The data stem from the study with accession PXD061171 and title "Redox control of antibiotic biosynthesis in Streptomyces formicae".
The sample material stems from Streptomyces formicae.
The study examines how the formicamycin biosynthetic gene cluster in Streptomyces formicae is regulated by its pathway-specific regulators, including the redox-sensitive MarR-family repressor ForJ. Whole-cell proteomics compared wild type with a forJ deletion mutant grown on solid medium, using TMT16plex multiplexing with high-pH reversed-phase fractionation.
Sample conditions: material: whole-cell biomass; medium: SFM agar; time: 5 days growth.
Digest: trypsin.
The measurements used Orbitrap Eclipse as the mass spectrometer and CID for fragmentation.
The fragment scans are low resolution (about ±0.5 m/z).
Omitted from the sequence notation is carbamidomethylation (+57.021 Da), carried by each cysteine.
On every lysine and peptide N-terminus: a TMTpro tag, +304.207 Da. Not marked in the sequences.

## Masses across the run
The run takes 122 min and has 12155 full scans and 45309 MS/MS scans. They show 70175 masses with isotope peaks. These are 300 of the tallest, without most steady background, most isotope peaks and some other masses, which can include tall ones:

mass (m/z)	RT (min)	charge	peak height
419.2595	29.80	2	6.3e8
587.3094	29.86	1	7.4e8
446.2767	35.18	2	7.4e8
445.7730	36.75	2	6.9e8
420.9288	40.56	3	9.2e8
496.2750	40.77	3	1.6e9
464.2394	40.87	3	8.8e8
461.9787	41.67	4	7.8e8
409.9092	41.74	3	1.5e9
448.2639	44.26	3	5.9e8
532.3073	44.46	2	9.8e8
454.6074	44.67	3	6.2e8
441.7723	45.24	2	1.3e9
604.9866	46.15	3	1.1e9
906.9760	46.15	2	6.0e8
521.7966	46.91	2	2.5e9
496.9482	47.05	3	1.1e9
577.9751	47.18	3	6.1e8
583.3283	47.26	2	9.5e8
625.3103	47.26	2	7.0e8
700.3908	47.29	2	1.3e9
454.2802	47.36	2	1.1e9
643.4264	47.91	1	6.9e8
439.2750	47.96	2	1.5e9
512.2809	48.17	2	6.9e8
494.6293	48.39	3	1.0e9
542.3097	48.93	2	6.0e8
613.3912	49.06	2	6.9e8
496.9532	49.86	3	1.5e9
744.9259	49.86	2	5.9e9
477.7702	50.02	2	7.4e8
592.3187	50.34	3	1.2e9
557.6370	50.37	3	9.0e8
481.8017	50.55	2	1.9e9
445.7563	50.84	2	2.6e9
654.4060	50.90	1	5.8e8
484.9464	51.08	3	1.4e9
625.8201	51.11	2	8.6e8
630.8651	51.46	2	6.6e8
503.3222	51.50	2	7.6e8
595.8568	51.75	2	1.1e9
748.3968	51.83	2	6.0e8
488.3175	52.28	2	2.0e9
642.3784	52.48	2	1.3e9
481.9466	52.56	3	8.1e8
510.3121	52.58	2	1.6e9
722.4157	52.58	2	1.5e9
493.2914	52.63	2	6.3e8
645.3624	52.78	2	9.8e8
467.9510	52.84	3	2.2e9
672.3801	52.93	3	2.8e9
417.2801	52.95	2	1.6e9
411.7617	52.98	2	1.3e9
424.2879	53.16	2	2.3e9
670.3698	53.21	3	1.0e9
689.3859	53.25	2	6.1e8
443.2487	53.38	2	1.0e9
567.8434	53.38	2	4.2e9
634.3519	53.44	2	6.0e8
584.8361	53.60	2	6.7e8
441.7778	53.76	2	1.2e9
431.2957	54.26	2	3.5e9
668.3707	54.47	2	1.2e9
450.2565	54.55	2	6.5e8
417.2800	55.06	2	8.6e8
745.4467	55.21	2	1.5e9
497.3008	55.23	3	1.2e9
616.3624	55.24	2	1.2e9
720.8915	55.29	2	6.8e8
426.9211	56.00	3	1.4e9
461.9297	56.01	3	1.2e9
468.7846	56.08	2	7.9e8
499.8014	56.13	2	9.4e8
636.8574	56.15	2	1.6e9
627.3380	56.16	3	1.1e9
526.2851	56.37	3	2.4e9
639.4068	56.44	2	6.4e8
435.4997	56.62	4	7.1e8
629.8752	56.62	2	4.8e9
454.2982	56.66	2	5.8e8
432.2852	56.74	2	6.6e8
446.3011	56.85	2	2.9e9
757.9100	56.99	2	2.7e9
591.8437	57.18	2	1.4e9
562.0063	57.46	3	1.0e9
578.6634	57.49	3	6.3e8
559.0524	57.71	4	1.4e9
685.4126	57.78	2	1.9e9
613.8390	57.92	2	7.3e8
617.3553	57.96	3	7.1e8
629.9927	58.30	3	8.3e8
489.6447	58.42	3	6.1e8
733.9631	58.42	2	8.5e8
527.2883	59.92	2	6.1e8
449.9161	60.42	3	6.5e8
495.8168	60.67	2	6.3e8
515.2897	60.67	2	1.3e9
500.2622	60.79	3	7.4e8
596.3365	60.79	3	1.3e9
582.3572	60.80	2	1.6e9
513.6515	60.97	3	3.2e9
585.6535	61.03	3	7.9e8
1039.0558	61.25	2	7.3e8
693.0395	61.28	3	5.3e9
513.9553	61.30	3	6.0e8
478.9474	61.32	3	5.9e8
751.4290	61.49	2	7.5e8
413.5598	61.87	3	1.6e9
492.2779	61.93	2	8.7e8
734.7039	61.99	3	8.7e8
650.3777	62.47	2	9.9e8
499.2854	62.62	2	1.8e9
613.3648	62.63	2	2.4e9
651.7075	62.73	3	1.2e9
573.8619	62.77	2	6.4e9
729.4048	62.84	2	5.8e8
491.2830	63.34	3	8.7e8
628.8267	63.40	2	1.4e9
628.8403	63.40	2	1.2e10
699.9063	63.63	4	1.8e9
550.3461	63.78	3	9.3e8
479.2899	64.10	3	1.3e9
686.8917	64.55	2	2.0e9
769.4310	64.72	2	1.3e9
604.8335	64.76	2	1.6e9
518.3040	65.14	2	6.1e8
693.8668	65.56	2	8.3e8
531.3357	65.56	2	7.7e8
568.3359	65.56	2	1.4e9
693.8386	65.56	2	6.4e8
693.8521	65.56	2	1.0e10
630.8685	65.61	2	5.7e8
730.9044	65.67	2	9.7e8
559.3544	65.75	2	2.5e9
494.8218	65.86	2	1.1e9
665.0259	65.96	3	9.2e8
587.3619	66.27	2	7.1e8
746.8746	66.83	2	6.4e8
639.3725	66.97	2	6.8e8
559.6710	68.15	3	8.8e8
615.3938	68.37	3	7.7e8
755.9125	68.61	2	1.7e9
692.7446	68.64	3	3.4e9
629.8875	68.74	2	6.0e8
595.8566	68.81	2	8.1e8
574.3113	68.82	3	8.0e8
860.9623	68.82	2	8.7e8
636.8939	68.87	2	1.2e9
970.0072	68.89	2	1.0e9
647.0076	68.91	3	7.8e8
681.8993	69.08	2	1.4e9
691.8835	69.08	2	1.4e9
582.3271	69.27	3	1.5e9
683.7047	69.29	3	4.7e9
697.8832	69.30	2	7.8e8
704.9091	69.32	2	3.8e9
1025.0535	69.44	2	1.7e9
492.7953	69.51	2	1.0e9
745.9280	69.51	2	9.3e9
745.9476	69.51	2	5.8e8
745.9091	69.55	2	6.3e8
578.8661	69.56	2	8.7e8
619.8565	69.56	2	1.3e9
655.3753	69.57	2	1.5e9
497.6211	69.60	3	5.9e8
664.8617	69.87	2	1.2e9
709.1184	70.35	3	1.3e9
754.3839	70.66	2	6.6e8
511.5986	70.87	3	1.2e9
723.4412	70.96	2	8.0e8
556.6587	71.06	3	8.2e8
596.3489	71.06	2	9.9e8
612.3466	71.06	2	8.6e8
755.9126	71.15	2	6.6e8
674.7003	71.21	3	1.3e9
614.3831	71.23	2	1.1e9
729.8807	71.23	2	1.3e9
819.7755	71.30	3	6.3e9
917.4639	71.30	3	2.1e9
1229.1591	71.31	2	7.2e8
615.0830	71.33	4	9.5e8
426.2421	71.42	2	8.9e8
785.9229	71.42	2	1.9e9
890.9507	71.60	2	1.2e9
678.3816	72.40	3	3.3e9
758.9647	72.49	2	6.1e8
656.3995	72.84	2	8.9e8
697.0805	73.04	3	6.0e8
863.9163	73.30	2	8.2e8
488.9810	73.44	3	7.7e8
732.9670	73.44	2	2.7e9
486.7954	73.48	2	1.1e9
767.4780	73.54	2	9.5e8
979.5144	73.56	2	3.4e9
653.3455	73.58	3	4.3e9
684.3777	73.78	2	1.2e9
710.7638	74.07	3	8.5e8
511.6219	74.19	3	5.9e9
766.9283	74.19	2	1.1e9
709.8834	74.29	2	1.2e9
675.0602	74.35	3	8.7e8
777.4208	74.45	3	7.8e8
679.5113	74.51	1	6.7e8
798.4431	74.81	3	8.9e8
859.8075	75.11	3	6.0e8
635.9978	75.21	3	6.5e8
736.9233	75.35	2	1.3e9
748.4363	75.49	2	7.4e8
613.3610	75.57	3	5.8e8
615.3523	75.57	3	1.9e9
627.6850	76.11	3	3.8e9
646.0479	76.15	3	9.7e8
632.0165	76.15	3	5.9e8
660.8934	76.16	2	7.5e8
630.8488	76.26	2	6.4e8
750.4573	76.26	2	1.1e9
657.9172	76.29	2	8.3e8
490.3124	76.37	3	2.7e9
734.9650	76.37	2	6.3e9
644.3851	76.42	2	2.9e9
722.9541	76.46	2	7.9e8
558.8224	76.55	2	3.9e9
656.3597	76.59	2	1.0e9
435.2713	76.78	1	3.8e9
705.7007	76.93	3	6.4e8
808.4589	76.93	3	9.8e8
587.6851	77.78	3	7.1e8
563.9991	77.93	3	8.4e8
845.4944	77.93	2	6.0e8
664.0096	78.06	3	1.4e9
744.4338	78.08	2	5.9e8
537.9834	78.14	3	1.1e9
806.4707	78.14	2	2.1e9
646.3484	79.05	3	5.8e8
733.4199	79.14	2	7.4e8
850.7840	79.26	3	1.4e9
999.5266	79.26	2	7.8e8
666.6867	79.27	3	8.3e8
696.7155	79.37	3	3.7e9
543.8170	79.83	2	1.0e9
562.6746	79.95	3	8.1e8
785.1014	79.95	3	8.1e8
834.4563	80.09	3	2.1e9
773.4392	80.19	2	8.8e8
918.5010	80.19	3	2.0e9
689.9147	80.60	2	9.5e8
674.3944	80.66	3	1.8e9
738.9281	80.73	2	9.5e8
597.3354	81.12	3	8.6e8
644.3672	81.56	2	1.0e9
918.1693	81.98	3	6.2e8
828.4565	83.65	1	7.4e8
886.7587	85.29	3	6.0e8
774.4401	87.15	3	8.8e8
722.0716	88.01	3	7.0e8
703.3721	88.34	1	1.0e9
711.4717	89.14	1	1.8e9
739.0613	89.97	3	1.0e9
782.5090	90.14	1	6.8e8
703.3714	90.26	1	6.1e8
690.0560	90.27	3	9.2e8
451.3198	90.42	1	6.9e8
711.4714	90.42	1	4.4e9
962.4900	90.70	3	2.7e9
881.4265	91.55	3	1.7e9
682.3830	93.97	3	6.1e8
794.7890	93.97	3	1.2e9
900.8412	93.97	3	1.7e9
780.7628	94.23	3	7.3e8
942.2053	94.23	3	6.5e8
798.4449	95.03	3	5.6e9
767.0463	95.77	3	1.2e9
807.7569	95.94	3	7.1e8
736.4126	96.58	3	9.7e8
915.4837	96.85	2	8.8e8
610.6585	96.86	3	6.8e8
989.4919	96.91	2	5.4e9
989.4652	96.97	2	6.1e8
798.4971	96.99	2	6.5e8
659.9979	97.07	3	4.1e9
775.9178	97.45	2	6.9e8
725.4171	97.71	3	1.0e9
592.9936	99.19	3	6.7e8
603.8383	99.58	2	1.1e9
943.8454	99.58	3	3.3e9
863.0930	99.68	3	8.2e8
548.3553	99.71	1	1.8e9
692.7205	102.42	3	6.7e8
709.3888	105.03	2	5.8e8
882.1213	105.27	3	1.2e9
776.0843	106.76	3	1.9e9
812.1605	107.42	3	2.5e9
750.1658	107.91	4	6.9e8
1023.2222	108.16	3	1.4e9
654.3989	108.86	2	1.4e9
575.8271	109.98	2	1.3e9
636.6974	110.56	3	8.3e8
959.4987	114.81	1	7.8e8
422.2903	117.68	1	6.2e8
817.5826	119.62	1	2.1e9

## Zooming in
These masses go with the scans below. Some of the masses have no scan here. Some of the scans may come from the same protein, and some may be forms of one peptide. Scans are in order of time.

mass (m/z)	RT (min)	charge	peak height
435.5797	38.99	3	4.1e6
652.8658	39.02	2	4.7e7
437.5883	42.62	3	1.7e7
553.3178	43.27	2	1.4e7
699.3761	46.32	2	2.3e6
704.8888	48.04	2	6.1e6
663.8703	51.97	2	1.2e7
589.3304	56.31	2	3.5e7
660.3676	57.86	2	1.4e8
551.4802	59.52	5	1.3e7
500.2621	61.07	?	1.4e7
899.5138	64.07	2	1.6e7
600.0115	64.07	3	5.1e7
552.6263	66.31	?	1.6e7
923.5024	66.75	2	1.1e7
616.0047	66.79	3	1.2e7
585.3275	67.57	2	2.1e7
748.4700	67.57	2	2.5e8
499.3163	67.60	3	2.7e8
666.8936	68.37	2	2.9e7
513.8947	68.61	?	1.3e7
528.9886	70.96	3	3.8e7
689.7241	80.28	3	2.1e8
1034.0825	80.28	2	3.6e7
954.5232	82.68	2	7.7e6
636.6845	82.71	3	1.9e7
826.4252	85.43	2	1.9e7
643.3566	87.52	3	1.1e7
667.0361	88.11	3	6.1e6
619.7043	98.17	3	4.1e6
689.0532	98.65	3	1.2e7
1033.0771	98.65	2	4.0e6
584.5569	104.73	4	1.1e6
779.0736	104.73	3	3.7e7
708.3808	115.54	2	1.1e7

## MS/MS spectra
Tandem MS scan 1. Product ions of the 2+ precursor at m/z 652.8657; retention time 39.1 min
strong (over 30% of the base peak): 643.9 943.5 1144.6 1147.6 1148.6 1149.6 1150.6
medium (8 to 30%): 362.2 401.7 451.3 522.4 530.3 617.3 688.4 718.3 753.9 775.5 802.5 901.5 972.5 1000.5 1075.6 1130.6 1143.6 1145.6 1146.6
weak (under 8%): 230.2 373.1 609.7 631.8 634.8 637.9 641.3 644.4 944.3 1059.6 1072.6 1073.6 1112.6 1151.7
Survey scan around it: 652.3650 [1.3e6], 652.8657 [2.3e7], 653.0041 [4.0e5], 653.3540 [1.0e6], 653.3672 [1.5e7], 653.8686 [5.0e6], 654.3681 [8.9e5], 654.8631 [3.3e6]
Proposed peptides:
1. GPASAGGVASAR: secure
Protein: Putative esterase (KY5_2483, A0A291Q6Z8)
Peak labels: 362.2 b1 | 530.3 b3 | 617.3 b4 or y7 | 643.9 precursor-H2O++ | 688.4 b5 or y8 | 775.5 y9 | 802.5 b7 | 901.5 b8 | 943.5 y11 | 972.5 b9 | 1059.6 b10 | 1112.6 b11-H2O | 1130.6 b11

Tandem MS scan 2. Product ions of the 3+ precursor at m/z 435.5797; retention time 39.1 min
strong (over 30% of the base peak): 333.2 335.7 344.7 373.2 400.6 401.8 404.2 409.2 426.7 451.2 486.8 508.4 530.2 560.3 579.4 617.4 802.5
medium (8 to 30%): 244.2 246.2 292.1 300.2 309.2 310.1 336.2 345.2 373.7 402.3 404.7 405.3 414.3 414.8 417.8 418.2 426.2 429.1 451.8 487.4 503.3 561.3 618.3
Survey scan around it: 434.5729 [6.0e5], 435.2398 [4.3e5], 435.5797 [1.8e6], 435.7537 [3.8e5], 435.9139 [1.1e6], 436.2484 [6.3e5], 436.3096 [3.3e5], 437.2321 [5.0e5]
Proposed peptides:
1. GPASAGGVASAR: secure
Protein: Putative esterase (KY5_2483, A0A291Q6Z8)
Peak labels: 246.2 y2 | 309.2 y7++ | 333.2 y3 | 344.7 y8++ | 373.2 b6++ | 401.8 b7++ | 404.2 y4 | 414.8 y10-H2O++ | 451.2 b8++ | 486.8 b9++ | 503.3 y5 | 530.2 b3 or b10++ | 560.3 y6 | 561.3 y6 13C | 617.4 y7 or b4 | 802.5 b7

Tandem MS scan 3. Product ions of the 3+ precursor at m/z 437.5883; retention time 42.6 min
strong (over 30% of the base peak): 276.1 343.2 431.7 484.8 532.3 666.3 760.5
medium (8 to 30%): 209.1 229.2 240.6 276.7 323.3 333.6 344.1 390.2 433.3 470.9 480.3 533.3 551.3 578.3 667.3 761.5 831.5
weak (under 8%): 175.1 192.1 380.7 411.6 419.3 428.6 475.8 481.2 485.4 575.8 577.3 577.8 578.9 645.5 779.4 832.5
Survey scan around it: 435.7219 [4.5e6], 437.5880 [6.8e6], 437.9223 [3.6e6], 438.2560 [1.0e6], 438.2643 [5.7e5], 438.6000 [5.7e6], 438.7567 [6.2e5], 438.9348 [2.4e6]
Proposed peptides:
1. QVLDAHPAR: secure
Protein: Putative secreted protein (KY5_3855c, A0A291QBN0)
Peak labels: 175.1 y1 | 229.2 y2-NH3 | 240.6 y4++ | 276.1 y5++ | 323.3 b3++ | 333.6 y6++ | 343.2 y3 | 380.7 b4++ | 390.2 y7++ | 431.7 precursor-H2O+++ | 433.3 b1 | 475.8 b6-H2O++ | 480.3 y4 | 481.2 y4 13C | 484.8 b6++ | 532.3 b2 | 551.3 y5 | 645.5 b3 | 666.3 y6 | 667.3 y6 13C | 760.5 b4 | 761.5 b4 13C | 779.4 y7 | 831.5 b5 | 832.5 b5 13C

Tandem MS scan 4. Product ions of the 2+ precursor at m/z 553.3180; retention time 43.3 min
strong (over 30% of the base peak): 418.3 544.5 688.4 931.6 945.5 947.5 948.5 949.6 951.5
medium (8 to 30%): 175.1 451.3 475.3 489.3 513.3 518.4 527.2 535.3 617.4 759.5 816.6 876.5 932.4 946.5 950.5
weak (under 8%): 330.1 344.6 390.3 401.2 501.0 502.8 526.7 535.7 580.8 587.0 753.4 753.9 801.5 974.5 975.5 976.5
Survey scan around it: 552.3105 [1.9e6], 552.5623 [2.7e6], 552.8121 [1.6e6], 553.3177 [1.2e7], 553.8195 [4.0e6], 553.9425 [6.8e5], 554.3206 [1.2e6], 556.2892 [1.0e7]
Proposed peptides:
1. LAQAAGDR: secure
Protein: Putative transcriptional regulator (KY5_3559c, A0A291QAQ6)
Peak labels: 175.1 y1 | 330.1 y3-NH3 | 344.6 y7++ | 390.3 a1 | 401.2 y4-NH3 | 418.3 y4 or b1 | 489.3 y5 or b2 | 544.5 precursor-H2O++ | 617.4 b3 or y6 | 688.4 y7 | 759.5 b5 | 816.6 b6 | 931.6 b7 | 932.4 b7 13C

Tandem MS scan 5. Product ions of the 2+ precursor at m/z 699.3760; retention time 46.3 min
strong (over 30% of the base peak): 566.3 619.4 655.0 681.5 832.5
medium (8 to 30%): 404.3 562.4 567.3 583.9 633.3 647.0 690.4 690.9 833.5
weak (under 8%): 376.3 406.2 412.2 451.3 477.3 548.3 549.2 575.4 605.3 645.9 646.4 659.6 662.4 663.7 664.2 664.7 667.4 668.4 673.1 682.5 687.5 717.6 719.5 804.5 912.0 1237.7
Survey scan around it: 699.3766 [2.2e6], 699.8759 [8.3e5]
Proposed peptides:
1. GGGVSGIPGHNAA: secure
Protein: Beta-carotene ketolase (KY5_7666, A0A291QMH0)
Peak labels: 412.2 y4 | 451.3 y5-H2O | 548.3 y6-H2O | 562.4 b10++ | 566.3 y6 | 567.3 y6 13C | 575.4 b4 | 619.4 b11++ | 655.0 b12++ | 690.4 precursor-H2O++ | 719.5 b6 | 804.5 a7 | 832.5 b7 | 833.5 b7 13C | 1237.7 b11

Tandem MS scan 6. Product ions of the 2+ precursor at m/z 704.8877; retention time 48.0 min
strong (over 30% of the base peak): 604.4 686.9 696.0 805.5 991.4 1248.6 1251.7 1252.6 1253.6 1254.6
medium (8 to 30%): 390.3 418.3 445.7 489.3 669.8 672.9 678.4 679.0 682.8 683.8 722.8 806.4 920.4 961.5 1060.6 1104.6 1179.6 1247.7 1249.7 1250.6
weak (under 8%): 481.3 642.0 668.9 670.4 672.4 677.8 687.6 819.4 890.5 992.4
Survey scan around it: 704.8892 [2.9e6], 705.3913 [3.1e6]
Proposed peptides:
1. LADTGGAAVSSR: secure
Protein: Beta-carotene ketolase (KY5_7666, A0A291QMH0)
Peak labels: 390.3 a1 | 418.3 b1 | 489.3 b2 | 604.4 b3 | 696.0 precursor-H2O++ | 805.5 y9 | 806.4 y9 13C | 819.4 b6 | 890.5 b7 | 920.4 y10 | 961.5 b8 | 991.4 y11 | 992.4 y11 13C | 1060.6 b9

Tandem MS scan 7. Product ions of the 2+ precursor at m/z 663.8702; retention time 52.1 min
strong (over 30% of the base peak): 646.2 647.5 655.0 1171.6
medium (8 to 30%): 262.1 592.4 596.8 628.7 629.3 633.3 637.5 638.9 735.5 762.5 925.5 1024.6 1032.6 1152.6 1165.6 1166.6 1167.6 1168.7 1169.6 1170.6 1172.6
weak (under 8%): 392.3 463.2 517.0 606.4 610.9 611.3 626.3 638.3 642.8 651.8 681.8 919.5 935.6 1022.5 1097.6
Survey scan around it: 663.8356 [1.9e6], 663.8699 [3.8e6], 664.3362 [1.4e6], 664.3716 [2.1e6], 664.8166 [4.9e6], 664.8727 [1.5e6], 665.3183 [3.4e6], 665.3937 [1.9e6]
Proposed peptides:
1. SAEGLYVQR: secure
Protein: Exopolyphosphatase (KY5_4513, A0A291QCU9)
Peak labels: 392.3 b1 | 463.2 b2 | 592.4 b3 | 655.0 precursor-H2O++ | 735.5 y6 | 762.5 b5 | 925.5 b6 | 935.6 y8 | 1024.6 b7 | 1152.6 b8

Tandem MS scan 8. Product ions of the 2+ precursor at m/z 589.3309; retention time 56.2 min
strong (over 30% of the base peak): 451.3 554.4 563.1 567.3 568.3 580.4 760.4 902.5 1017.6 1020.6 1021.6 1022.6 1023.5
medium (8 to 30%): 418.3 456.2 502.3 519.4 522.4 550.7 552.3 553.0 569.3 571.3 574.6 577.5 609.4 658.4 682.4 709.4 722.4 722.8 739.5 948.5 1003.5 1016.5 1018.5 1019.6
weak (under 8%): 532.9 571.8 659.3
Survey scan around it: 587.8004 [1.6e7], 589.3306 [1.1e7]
Proposed peptides:
1. LTYGYTR: secure
Protein: Putative esterase (KY5_2483, A0A291Q6Z8)
Peak labels: 418.3 b1 | 519.4 b2 | 580.4 precursor-H2O++ | 682.4 b3 | 739.5 b4 | 760.4 y6 | 902.5 b5 | 1003.5 b6

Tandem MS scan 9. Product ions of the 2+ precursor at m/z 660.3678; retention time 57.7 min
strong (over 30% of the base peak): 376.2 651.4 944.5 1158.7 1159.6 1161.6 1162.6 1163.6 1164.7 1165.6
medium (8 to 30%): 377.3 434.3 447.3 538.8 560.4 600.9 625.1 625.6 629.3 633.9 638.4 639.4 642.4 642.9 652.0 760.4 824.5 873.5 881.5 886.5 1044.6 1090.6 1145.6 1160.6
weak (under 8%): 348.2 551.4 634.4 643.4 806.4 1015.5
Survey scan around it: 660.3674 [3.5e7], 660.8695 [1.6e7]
Relative to scan 8, this peptide measures about 142.07 Da heavier. Shared peaks include that scan's y6. Shifted by that mass: that scan's b1 to 560.4 (b3 here), b3 to 824.5 (b5 here), b4 to 881.5 (b6 here), b5 to 1044.6 (b7 here), b6 to 1145.6 (b8 here).
Proposed peptides:
1. AALTYGYTR: secure
Protein: Putative esterase (KY5_2483, A0A291Q6Z8)
Peak labels: 348.2 a1 | 376.2 b1 | 377.3 b1 13C | 447.3 b2 | 560.4 b3 | 642.4 y5-NH3 | 651.4 precursor-H2O++ | 760.4 y6 | 806.4 b5-H2O | 824.5 b5 | 873.5 y7 | 881.5 b6 | 944.5 y8 | 1044.6 b7 | 1145.6 b8

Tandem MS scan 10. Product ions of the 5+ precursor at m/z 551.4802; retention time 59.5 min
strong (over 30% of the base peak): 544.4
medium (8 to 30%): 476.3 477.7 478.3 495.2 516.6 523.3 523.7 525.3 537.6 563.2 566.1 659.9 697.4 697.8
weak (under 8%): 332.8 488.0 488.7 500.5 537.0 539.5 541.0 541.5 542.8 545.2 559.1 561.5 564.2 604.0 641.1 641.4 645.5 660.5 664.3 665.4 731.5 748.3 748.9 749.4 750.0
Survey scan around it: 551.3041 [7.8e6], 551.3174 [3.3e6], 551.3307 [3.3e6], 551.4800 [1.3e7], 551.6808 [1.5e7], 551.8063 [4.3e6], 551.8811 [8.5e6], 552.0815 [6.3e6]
Proposed peptides: no reliable match

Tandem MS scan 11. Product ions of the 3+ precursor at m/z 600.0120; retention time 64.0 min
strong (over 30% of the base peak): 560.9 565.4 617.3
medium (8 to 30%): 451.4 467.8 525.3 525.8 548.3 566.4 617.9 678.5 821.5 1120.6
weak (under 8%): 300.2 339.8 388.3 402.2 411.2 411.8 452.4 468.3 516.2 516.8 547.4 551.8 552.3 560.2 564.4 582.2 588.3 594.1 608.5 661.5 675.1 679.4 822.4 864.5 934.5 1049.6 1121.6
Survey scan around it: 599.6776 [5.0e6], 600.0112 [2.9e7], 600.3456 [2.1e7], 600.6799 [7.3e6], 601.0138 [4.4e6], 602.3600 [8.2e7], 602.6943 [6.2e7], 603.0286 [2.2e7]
Proposed peptides:
1. SVNSEIDAINK: secure
Protein: Solute-binding protein family 5 domain-containing protein (KY5_5282, A0A291QES0)
Peak labels: 339.8 y3++ | 402.2 b5-H2O++ | 411.2 b5++ | 451.4 y1 | 452.4 y1 13C | 467.8 b6++ | 525.3 b7++ | 547.4 y2-H2O | 548.3 y2-NH3 | 551.8 b8-H2O++ | 560.9 b8++ | 565.4 y2 | 566.4 y2 13C | 594.1 precursor-H2O+++ | 608.5 b9-H2O++ | 617.3 b9++ | 661.5 y3-NH3 | 678.5 y3 | 679.4 y3 13C | 821.5 b5 | 822.4 b5 13C | 864.5 y5 | 934.5 b6 | 1049.6 b7 | 1120.6 b8 | 1121.6 b8 13C

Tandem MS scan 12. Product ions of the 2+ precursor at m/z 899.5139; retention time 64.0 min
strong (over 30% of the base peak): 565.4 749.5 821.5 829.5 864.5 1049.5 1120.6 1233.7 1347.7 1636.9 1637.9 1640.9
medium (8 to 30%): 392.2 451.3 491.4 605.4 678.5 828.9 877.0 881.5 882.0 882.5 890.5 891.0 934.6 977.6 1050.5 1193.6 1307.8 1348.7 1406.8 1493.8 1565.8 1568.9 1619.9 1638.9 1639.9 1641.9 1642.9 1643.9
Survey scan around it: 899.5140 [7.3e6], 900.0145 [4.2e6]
Same neutral mass as scan 11, at another charge and at about the same time. The peaks in common include scan 11's b5, b6, b7, b8, y1, y2, y3 and y5.
Proposed peptides:
1. SVNSEIDAINK: secure
Protein: Solute-binding protein family 5 domain-containing protein (KY5_5282, A0A291QES0)
Peak labels: 392.2 b1 | 451.3 y1 | 491.4 b2 | 565.4 y2 | 605.4 b3 | 678.5 y3 | 749.5 y4 | 821.5 b5 | 864.5 y5 | 890.5 precursor-H2O++ | 934.6 b6 | 977.6 y6 | 1049.5 b7 | 1050.5 b7 13C | 1120.6 b8 | 1193.6 y8 | 1233.7 b9 | 1307.8 y9 | 1347.7 b10 | 1348.7 b10 13C | 1406.8 y10

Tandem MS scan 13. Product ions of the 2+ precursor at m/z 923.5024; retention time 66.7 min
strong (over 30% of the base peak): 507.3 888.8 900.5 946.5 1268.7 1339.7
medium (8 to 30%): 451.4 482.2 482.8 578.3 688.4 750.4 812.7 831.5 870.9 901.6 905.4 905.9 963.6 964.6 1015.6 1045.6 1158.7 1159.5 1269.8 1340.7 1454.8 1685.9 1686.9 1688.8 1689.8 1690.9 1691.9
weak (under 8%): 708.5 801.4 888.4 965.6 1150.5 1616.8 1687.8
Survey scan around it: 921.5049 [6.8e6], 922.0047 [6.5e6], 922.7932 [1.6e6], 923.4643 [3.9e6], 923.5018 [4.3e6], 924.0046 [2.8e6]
Proposed peptides:
1. SDAPGVDVIGGNIATR: probable
Protein: Inosine-5'-monophosphate dehydrogenase (guaB, A0A291QED6)
Peak labels: 507.3 b2 | 578.3 b3 | 688.4 y7 | 801.4 y8 | 831.5 b6 | 900.5 y9 | 901.6 y9 13C | 946.5 b7 | 1015.6 y10 | 1045.6 b8 | 1158.7 b9 | 1268.7 y13 | 1269.8 y13 13C | 1339.7 y14 | 1340.7 y14 13C | 1454.8 y15

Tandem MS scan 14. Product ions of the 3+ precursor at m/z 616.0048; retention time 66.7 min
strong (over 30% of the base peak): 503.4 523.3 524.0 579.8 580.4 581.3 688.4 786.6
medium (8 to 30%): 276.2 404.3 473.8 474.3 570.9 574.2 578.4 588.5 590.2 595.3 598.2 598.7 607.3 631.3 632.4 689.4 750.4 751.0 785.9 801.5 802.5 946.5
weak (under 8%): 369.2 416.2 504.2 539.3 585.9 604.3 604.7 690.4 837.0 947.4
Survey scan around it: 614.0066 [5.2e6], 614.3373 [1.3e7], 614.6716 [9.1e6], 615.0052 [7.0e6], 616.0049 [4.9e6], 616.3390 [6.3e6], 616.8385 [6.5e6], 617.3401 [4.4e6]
The same neutral mass as scan 13, at another charge and at about the same time. Shared peaks include that scan's b3, b7, y7 and y8.
Proposed peptides:
1. SDAPGVDVIGGNIATR: probable
Protein: Inosine-5'-monophosphate dehydrogenase (guaB, A0A291QED6)
Peak labels: 276.2 y2 | 416.2 b6++ | 473.8 b7++ | 523.3 b8++ | 570.9 b9-H2O++ | 574.2 y5 | 578.4 b3 | 579.8 b9++ | 631.3 y6 | 632.4 y6 13C | 688.4 y7 | 689.4 y7 13C | 750.4 b13++ | 785.9 b14++ | 801.5 y8 | 802.5 y8 13C | 946.5 b7 | 947.4 b7 13C

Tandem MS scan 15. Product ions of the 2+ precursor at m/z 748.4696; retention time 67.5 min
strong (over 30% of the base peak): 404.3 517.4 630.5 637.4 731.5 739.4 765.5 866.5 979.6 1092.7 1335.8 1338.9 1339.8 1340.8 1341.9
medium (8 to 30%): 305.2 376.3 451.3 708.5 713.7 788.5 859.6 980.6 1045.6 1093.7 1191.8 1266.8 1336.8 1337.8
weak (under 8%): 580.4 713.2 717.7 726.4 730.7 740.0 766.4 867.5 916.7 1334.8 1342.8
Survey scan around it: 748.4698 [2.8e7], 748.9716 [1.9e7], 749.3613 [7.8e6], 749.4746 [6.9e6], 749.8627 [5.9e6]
Proposed peptides:
1. VLVTAADAK: secure
Protein: Spermidine/putrescine import ATP-binding protein PotA (potA, A0ABY3WM65)
Peak labels: 376.3 a1 | 404.3 b1 | 451.3 y1 | 517.4 b2 | 637.4 y3 | 708.5 y4 | 739.4 precursor-H2O++ | 788.5 b5 | 859.6 b6 | 979.6 y7 | 980.6 y7 13C | 1045.6 b8 | 1092.7 y8 | 1093.7 y8 13C

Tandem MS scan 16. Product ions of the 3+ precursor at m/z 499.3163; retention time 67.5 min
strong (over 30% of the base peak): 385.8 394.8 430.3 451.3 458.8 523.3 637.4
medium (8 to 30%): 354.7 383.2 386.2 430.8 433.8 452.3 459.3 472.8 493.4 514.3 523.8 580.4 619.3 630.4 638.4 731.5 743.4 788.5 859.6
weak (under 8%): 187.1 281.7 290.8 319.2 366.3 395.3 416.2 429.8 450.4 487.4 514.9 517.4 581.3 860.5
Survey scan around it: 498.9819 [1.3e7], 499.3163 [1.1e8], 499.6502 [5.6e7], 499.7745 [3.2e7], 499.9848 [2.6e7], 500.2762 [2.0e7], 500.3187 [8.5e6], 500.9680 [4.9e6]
The same neutral mass as scan 15, in a different charge state and at about the same time. Recurring here: scan 15's b2, b5, b6, y1 and y3.
Proposed peptides:
1. VLVTAADAK: secure
Protein: Spermidine/putrescine import ATP-binding protein PotA (potA, A0ABY3WM65)
Peak labels: 319.2 y3++ | 354.7 y4++ | 385.8 b5-H2O++ | 394.8 b5++ | 430.3 b6++ | 451.3 y1 | 452.3 y1 13C | 493.4 precursor-H2O+++ | 514.3 b8-H2O++ | 517.4 b2 | 523.3 b8++ | 619.3 y3-H2O | 637.4 y3 | 638.4 y3 13C | 788.5 b5 | 859.6 b6 | 860.5 b6 13C

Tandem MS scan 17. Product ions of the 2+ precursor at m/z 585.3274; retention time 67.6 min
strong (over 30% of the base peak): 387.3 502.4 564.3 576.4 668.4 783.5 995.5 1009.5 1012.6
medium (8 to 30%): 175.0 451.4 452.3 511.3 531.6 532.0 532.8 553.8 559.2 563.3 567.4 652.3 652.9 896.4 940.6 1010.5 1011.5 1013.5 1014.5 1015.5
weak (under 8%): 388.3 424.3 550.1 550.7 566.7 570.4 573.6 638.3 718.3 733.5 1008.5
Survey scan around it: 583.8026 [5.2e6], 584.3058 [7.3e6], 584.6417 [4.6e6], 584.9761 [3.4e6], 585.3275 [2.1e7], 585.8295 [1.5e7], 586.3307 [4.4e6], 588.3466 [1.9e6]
Proposed peptides:
1. FTDDLVR: secure
Protein: Beta-carotene ketolase (KY5_7666, A0A291QMH0)
Peak labels: 175.0 y1 | 387.3 y3 | 388.3 y3 13C | 424.3 a1 | 452.3 b1 | 502.4 y4 | 576.4 precursor-H2O++ | 668.4 b3 | 718.3 y6 | 783.5 b4 | 896.4 b5 | 995.5 b6

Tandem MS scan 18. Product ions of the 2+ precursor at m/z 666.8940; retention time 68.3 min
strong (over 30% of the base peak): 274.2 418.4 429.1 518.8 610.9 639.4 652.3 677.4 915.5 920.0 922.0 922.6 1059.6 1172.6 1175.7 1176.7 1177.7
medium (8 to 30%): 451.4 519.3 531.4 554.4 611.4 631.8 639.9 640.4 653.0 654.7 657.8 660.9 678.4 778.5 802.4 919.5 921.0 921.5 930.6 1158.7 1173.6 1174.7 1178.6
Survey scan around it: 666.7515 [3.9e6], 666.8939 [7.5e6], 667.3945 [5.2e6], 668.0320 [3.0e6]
Proposed peptides:
1. ILEQAAEVR: probable
Protein: Putative secreted protein (KY5_3855c, A0A291QBN0)
Peak labels: 274.2 y2 | 418.4 b1 | 531.4 b2 | 657.8 precursor-H2O++ | 802.4 y7 | 915.5 y8 | 930.6 b6 | 1059.6 b7 | 1158.7 b8

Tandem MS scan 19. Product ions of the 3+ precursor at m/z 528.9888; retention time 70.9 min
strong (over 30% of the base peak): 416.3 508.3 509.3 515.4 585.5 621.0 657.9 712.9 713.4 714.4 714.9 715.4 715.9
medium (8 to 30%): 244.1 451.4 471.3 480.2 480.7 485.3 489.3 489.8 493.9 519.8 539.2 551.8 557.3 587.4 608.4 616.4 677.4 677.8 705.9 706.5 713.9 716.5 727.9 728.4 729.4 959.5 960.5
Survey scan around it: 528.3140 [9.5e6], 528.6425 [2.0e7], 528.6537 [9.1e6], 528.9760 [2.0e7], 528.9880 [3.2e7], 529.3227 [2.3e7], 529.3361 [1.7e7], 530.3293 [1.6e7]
Proposed peptides:
1. GRAPGIIAEALGR: probable
Protein: Putative transcriptional regulator (KY5_3559c, A0A291QAQ6)
Peak labels: 416.3 y4 | 485.3 b7++ | 585.5 b9++ | 616.4 y6 | 621.0 b10++ | 677.8 b11++ | 705.9 b12++ | 729.4 y7

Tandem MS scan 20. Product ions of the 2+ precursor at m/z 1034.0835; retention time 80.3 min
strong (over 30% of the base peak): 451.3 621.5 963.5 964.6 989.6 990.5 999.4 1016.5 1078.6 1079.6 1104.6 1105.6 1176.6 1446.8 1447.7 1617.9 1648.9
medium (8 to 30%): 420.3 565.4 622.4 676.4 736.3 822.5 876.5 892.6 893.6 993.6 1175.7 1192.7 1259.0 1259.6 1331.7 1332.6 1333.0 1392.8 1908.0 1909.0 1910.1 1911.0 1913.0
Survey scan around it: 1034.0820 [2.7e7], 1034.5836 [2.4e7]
Proposed peptides:
1. DGAQSLIDAGVDGIK: secure
Protein: Inosine-5'-monophosphate dehydrogenase (guaB, A0A291QED6)
Peak labels: 420.3 b1 | 451.3 y1 | 621.5 y3 | 622.4 y3 13C | 676.4 b4 | 736.3 y4 | 876.5 b6 | 892.6 y6 | 893.6 y6 13C | 963.5 y7 | 989.6 b7 | 1078.6 y8 | 1104.6 b8 | 1175.7 b9 | 1331.7 b11 | 1332.6 b11 13C | 1446.8 b12

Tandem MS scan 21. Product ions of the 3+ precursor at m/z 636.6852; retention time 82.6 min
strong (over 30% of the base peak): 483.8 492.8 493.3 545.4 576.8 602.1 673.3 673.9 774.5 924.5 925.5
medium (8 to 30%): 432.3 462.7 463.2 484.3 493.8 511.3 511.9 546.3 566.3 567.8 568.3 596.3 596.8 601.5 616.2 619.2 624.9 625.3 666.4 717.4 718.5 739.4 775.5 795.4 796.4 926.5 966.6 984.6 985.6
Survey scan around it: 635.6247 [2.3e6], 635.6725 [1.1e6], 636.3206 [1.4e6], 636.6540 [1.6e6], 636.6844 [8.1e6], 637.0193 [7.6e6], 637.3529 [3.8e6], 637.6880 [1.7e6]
Proposed peptides:
1. TLFEEPIGTAIEQR: secure
Protein: Beta-carotene ketolase (KY5_7666, A0A291QMH0)
Peak labels: 432.3 y3 | 492.8 y9++ | 545.4 y4 | 546.3 y4 13C | 567.8 b7++ | 596.3 b8++ | 616.2 y5 | 666.4 b3 | 673.3 b10-H2O++ | 717.4 y6 | 739.4 b11++ | 774.5 y7 | 775.5 y7 13C | 795.4 b4 | 796.4 b4 13C | 924.5 b5 | 925.5 b5 13C | 966.6 y9-H2O | 984.6 y9

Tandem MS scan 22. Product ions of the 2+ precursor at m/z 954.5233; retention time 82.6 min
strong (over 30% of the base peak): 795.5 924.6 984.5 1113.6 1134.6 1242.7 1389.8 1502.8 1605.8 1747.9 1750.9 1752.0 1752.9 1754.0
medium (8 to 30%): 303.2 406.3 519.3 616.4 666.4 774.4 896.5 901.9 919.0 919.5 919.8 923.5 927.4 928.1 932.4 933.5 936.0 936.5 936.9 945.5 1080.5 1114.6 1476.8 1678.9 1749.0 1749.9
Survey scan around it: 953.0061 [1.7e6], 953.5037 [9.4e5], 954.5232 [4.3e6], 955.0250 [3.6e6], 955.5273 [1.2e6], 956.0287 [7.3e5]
Same neutral mass as scan 21, in a different charge state and at about the same time. The peaks in common include scan 21's b3, b4, b5, y5, y7 and y9.
Proposed peptides:
1. TLFEEPIGTAIEQR: secure
Protein: Beta-carotene ketolase (KY5_7666, A0A291QMH0)
Peak labels: 303.2 y2 | 406.3 b1 | 519.3 b2 | 616.4 y5 | 666.4 b3 | 774.4 y7 | 795.5 b4 | 896.5 a5 | 924.6 b5 | 945.5 precursor-H2O++ | 984.5 y9 | 1113.6 y10 | 1114.6 y10 13C | 1134.6 b7 | 1242.7 y11 | 1389.8 y12 | 1476.8 b11 | 1502.8 y13 | 1605.8 b12

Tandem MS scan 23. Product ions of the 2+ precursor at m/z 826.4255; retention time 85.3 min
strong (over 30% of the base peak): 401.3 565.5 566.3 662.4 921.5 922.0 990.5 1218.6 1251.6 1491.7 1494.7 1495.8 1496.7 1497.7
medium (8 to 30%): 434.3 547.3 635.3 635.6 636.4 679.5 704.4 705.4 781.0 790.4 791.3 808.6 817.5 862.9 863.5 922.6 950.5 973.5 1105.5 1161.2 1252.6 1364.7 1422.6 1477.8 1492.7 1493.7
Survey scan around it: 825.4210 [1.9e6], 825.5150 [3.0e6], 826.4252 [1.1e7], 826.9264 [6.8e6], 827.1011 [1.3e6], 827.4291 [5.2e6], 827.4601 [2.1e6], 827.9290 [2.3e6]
Proposed peptides:
1. ELDQCWDLLR: secure
Protein: DUF2630 family protein (KY5_0948c, A0A291Q394)
Peak labels: 401.3 y3 | 434.3 b1 | 547.3 b2 | 662.4 b3 | 790.4 b4 | 817.5 precursor-H2O++ | 950.5 b5 | 973.5 y7-NH3 | 990.5 y7 | 1105.5 y8 | 1218.6 y9 | 1251.6 b7 | 1252.6 b7 13C | 1364.7 b8 | 1477.8 b9

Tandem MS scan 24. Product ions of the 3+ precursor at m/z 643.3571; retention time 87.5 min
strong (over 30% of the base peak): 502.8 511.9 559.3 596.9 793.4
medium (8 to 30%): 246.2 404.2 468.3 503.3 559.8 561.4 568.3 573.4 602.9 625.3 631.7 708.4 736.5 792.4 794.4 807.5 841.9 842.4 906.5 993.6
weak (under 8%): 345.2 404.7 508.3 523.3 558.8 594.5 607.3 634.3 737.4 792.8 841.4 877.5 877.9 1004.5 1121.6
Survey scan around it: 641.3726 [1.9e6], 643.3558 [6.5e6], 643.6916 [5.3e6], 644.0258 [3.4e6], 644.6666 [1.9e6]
Proposed peptides:
1. AFGQVQSIGYDLVAR: secure
Protein: Putative esterase (KY5_2483, A0A291Q6Z8)
Peak labels: 246.2 y2 | 345.2 y3 | 404.2 b5++ | 468.3 b6++ | 502.8 b7-H2O++ | 511.9 b7++ | 523.3 b2 | 559.3 b8-H2O++ | 561.4 y10++ | 568.3 b8++ | 573.4 y5 | 596.9 b9++ | 708.4 b4 | 736.5 y6 | 737.4 y6 13C | 792.4 b12++ | 793.4 y7 | 794.4 y7 13C | 807.5 b5 | 841.9 b13++ | 877.5 b14++ | 906.5 y8 | 993.6 y9 | 1004.5 b7-H2O | 1121.6 y10

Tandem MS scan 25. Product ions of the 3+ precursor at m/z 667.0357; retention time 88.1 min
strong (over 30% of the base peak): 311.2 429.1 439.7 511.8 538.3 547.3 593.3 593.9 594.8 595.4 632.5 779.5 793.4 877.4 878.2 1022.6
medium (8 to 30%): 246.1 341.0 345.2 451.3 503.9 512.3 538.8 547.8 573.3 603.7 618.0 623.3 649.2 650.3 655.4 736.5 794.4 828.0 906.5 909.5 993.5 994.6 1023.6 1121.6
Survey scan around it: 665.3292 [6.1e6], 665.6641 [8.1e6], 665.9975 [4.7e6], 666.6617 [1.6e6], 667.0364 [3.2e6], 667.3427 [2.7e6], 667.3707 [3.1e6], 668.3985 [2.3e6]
Compared with scan 24, this peptide measures about 71.04 Da heavier. Recurring here: that scan's y2, y3, y5, y6, y7, y8, y9 and y10. Shifted by that mass, divided by the ion's charge: scan 24's b4 to 779.5 (b5 here), b6++ to 503.9 (b7++ here), b7++ to 547.3 (b8++ here), b8++ to 603.7 (b9++ here), b9++ to 632.5 (b10++ here).
Proposed peptides:
1. AAFGQVQSIGYDLVAR: secure
Protein: Putative esterase (KY5_2483, A0A291Q6Z8)
Peak labels: 246.1 y2 | 345.2 y3 | 503.9 b7++ | 538.3 b8-H2O++ | 547.3 b8++ | 573.3 y5 | 594.8 b9-H2O++ | 603.7 b9++ | 623.3 b10-H2O++ or a4 | 632.5 b10++ | 736.5 y6 | 779.5 b5 | 793.4 y7 | 794.4 y7 13C | 828.0 b13++ | 877.4 b14++ | 906.5 y8 | 993.5 y9 | 994.6 y9 13C | 1121.6 y10

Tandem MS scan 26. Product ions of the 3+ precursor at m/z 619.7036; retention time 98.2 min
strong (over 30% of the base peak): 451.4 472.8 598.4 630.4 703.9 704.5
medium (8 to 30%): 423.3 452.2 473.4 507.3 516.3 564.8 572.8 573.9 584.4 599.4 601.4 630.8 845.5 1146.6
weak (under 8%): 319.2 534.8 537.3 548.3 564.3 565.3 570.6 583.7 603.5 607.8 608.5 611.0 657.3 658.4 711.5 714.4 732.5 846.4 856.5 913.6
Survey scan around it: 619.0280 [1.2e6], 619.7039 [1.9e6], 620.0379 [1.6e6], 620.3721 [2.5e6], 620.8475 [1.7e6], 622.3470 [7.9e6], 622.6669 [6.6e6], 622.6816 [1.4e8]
Proposed peptides:
1. ANIEIVSDLFK: secure
Protein: Secreted protein (KY5_1000c, A0A291Q3D1)
Peak labels: 423.3 b5++ | 451.4 y1 | 452.2 y1 13C | 472.8 b6++ | 516.3 b7++ | 564.8 b8-H2O++ | 598.4 y2 | 599.4 y2 13C | 603.5 b3 | 630.4 b9++ | 703.9 b10++ | 711.5 y3 | 714.4 b4-H2O | 732.5 b4 | 845.5 b5 | 846.4 b5 13C | 913.6 y5 | 1146.6 b8

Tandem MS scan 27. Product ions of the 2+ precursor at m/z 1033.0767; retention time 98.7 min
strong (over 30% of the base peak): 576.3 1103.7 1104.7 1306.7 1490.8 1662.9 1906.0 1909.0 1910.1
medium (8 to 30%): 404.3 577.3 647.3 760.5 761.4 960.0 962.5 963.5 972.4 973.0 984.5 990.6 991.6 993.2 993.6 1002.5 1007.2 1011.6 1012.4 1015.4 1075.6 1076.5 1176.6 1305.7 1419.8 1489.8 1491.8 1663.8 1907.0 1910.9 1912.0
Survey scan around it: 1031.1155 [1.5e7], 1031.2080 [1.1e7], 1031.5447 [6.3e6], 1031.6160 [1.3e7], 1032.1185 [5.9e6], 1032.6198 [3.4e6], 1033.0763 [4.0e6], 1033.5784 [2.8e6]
Proposed peptides:
1. VGDAISDLTSATLAGTLR: probable
Protein: Bifunctional glutamine synthetase adenylyltransferase/adenylyl-removing enzyme (glnE, A0A291Q631)
Peak labels: 404.3 b1 | 576.3 b3 | 577.3 b3 13C | 647.3 b4 | 760.5 b5 | 962.5 b7 | 990.6 y10 | 1075.6 b8 | 1103.7 y11 | 1176.6 b9 | 1305.7 y13 | 1306.7 a11 | 1489.8 y15

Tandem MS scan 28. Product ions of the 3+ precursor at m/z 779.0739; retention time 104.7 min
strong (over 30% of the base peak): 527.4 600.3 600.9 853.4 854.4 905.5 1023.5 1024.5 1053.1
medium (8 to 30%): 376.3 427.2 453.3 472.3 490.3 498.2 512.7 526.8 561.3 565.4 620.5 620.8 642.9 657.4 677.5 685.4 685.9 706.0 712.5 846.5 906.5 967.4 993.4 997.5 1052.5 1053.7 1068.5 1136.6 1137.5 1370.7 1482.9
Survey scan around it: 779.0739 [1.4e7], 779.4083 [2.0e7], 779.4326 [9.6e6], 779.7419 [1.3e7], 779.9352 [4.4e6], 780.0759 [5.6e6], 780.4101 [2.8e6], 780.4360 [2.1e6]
Proposed peptides:
1. APFGLDFFLGLPEEHEGR: secure
Protein: Putative esterase (KY5_2483, A0A291Q6Z8)
Peak labels: 376.3 b1 | 427.2 y7++ | 453.3 b6++ | 498.2 y4 | 512.7 y9++ | 526.8 b7++ | 600.3 b8++ | 620.5 b3 | 657.4 b9++ | 677.5 b4 | 685.9 b10++ | 853.4 y7 | 905.5 b6 | 906.5 b6 13C | 1023.5 y9 | 1052.5 b7 or b16++ | 1136.6 y10 | 1482.9 b11

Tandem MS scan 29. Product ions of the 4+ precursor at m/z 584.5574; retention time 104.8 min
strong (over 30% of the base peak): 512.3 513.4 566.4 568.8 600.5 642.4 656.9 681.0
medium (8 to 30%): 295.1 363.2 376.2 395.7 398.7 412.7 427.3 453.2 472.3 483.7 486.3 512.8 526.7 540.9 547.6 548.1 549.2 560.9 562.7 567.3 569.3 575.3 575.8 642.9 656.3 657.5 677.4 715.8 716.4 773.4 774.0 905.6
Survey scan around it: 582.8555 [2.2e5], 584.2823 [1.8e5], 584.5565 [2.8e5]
The same neutral mass as scan 28, at another charge and at about the same time. The peaks in common include that scan's b1, b4, b6, b8++, b9++, y7++ and y9++.
Proposed peptides:
1. APFGLDFFLGLPEEHEGR: secure
Protein: Putative esterase (KY5_2483, A0A291Q6Z8)
Peak labels: 376.2 b1 | 427.3 y7++ | 483.7 y8++ | 512.3 y9++ | 568.8 y10++ | 600.5 b8++ | 642.4 y11++ | 656.9 b9++ | 677.4 b4 | 715.8 y12++ | 773.4 y13++ | 905.6 b6

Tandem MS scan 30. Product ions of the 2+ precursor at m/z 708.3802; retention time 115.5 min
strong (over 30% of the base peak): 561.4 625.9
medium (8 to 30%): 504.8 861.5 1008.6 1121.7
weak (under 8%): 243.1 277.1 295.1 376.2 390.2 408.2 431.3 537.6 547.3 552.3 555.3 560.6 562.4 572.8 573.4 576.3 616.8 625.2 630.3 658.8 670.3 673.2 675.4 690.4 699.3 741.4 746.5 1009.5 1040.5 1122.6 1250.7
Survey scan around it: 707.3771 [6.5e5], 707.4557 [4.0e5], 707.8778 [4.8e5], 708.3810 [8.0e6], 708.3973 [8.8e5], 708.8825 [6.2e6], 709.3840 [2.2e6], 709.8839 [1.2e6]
Proposed peptides:
1. AWLADFLEF: secure
Protein: Acyl-CoA dehydrogenase (KY5_7969, A0A291QN75)
Peak labels: 277.1 y2-H2O | 295.1 y2 | 376.2 b1 | 390.2 y3-H2O | 408.2 y3 | 562.4 b2 | 670.3 y5 | 675.4 b3 | 746.5 b4 | 861.5 b5 | 1008.6 b6 | 1009.5 b6 13C | 1121.7 b7 | 1122.6 b7 13C | 1250.7 b8

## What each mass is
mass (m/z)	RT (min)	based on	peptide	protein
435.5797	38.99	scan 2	GPASAGGVASAR	Putative esterase (A0A291Q6Z8)
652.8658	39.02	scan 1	GPASAGGVASAR	Putative esterase (A0A291Q6Z8)
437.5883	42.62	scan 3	QVLDAHPAR	Putative secreted protein (A0A291QBN0)
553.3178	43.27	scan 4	LAQAAGDR	Putative transcriptional regulator (A0A291QAQ6)
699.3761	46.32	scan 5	GGGVSGIPGHNAA	Beta-carotene ketolase (A0A291QMH0)
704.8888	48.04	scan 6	LADTGGAAVSSR	Beta-carotene ketolase (A0A291QMH0)
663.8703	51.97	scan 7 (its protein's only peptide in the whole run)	SAEGLYVQR	Exopolyphosphatase (A0A291QCU9) (rests on one peptide)
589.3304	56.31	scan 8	LTYGYTR	Putative esterase (A0A291Q6Z8)
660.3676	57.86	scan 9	AALTYGYTR	Putative esterase (A0A291Q6Z8)
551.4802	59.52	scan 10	unlabelled	-
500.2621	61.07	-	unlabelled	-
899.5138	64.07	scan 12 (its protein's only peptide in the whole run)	SVNSEIDAINK	Solute-binding protein family 5 domain-containing protein (A0A291QES0) (rests on one peptide)
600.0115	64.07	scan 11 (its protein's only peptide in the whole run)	SVNSEIDAINK	Solute-binding protein family 5 domain-containing protein (A0A291QES0) (rests on one peptide)
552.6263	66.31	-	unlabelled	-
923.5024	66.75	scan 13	SDAPGVDVIGGNIATR	guaB
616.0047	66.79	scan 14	SDAPGVDVIGGNIATR	guaB
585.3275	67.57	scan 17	FTDDLVR	Beta-carotene ketolase (A0A291QMH0)
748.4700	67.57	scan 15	VLVTAADAK	potA
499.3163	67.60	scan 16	VLVTAADAK	potA
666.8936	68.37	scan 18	ILEQAAEVR	Putative secreted protein (A0A291QBN0)
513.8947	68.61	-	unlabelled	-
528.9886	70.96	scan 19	GRAPGIIAEALGR	Putative transcriptional regulator (A0A291QAQ6)
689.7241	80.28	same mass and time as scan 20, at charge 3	DGAQSLIDAGVDGIK	guaB
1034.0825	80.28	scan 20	DGAQSLIDAGVDGIK	guaB
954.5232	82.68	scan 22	TLFEEPIGTAIEQR	Beta-carotene ketolase (A0A291QMH0)
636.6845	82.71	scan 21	TLFEEPIGTAIEQR	Beta-carotene ketolase (A0A291QMH0)
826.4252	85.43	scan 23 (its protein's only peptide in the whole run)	ELDQCWDLLR	DUF2630 family protein (A0A291Q394) (rests on one peptide)
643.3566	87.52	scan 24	AFGQVQSIGYDLVAR	Putative esterase (A0A291Q6Z8)
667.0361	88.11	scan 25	AAFGQVQSIGYDLVAR	Putative esterase (A0A291Q6Z8)
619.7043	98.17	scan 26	ANIEIVSDLFK	Secreted protein (A0A291Q3D1)
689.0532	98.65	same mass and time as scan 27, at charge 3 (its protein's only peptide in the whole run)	VGDAISDLTSATLAGTLR	glnE (rests on one peptide)
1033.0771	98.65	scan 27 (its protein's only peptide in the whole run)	VGDAISDLTSATLAGTLR	glnE (rests on one peptide)
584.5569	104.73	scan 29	APFGLDFFLGLPEEHEGR	Putative esterase (A0A291Q6Z8)
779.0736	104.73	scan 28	APFGLDFFLGLPEEHEGR	Putative esterase (A0A291Q6Z8)
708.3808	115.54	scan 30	AWLADFLEF	Acyl-CoA dehydrogenase (A0A291QN75)

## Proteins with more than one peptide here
- Scans 1, 2, 8, 9, 24, 25, 28 and 29: 6 peptides of Putative esterase (KY5_2483, A0A291Q6Z8). These scans cover residues 185-202, 257-268, 294-309 and 350-358 of its 386 residues.
- Scans 3 and 18: 2 peptides of Putative secreted protein (KY5_3855c, A0A291QBN0). These scans cover residues 388-396 and 528-536 of its 695 residues.
- Scans 4 and 19: 2 peptides of Putative transcriptional regulator (KY5_3559c, A0A291QAQ6). These scans cover residues 62-74 and 249-256 of its 462 residues.
- Scans 5, 6, 17, 21 and 22: 4 peptides of Beta-carotene ketolase (KY5_7666, A0A291QMH0). These scans cover residues 38-49, 168-188 and 498-510 of its 516 residues.
- Scans 13, 14 and 20: 2 peptides of Inosine-5'-monophosphate dehydrogenase (guaB, A0A291QED6). These scans cover residues 273-303 of its 502 residues.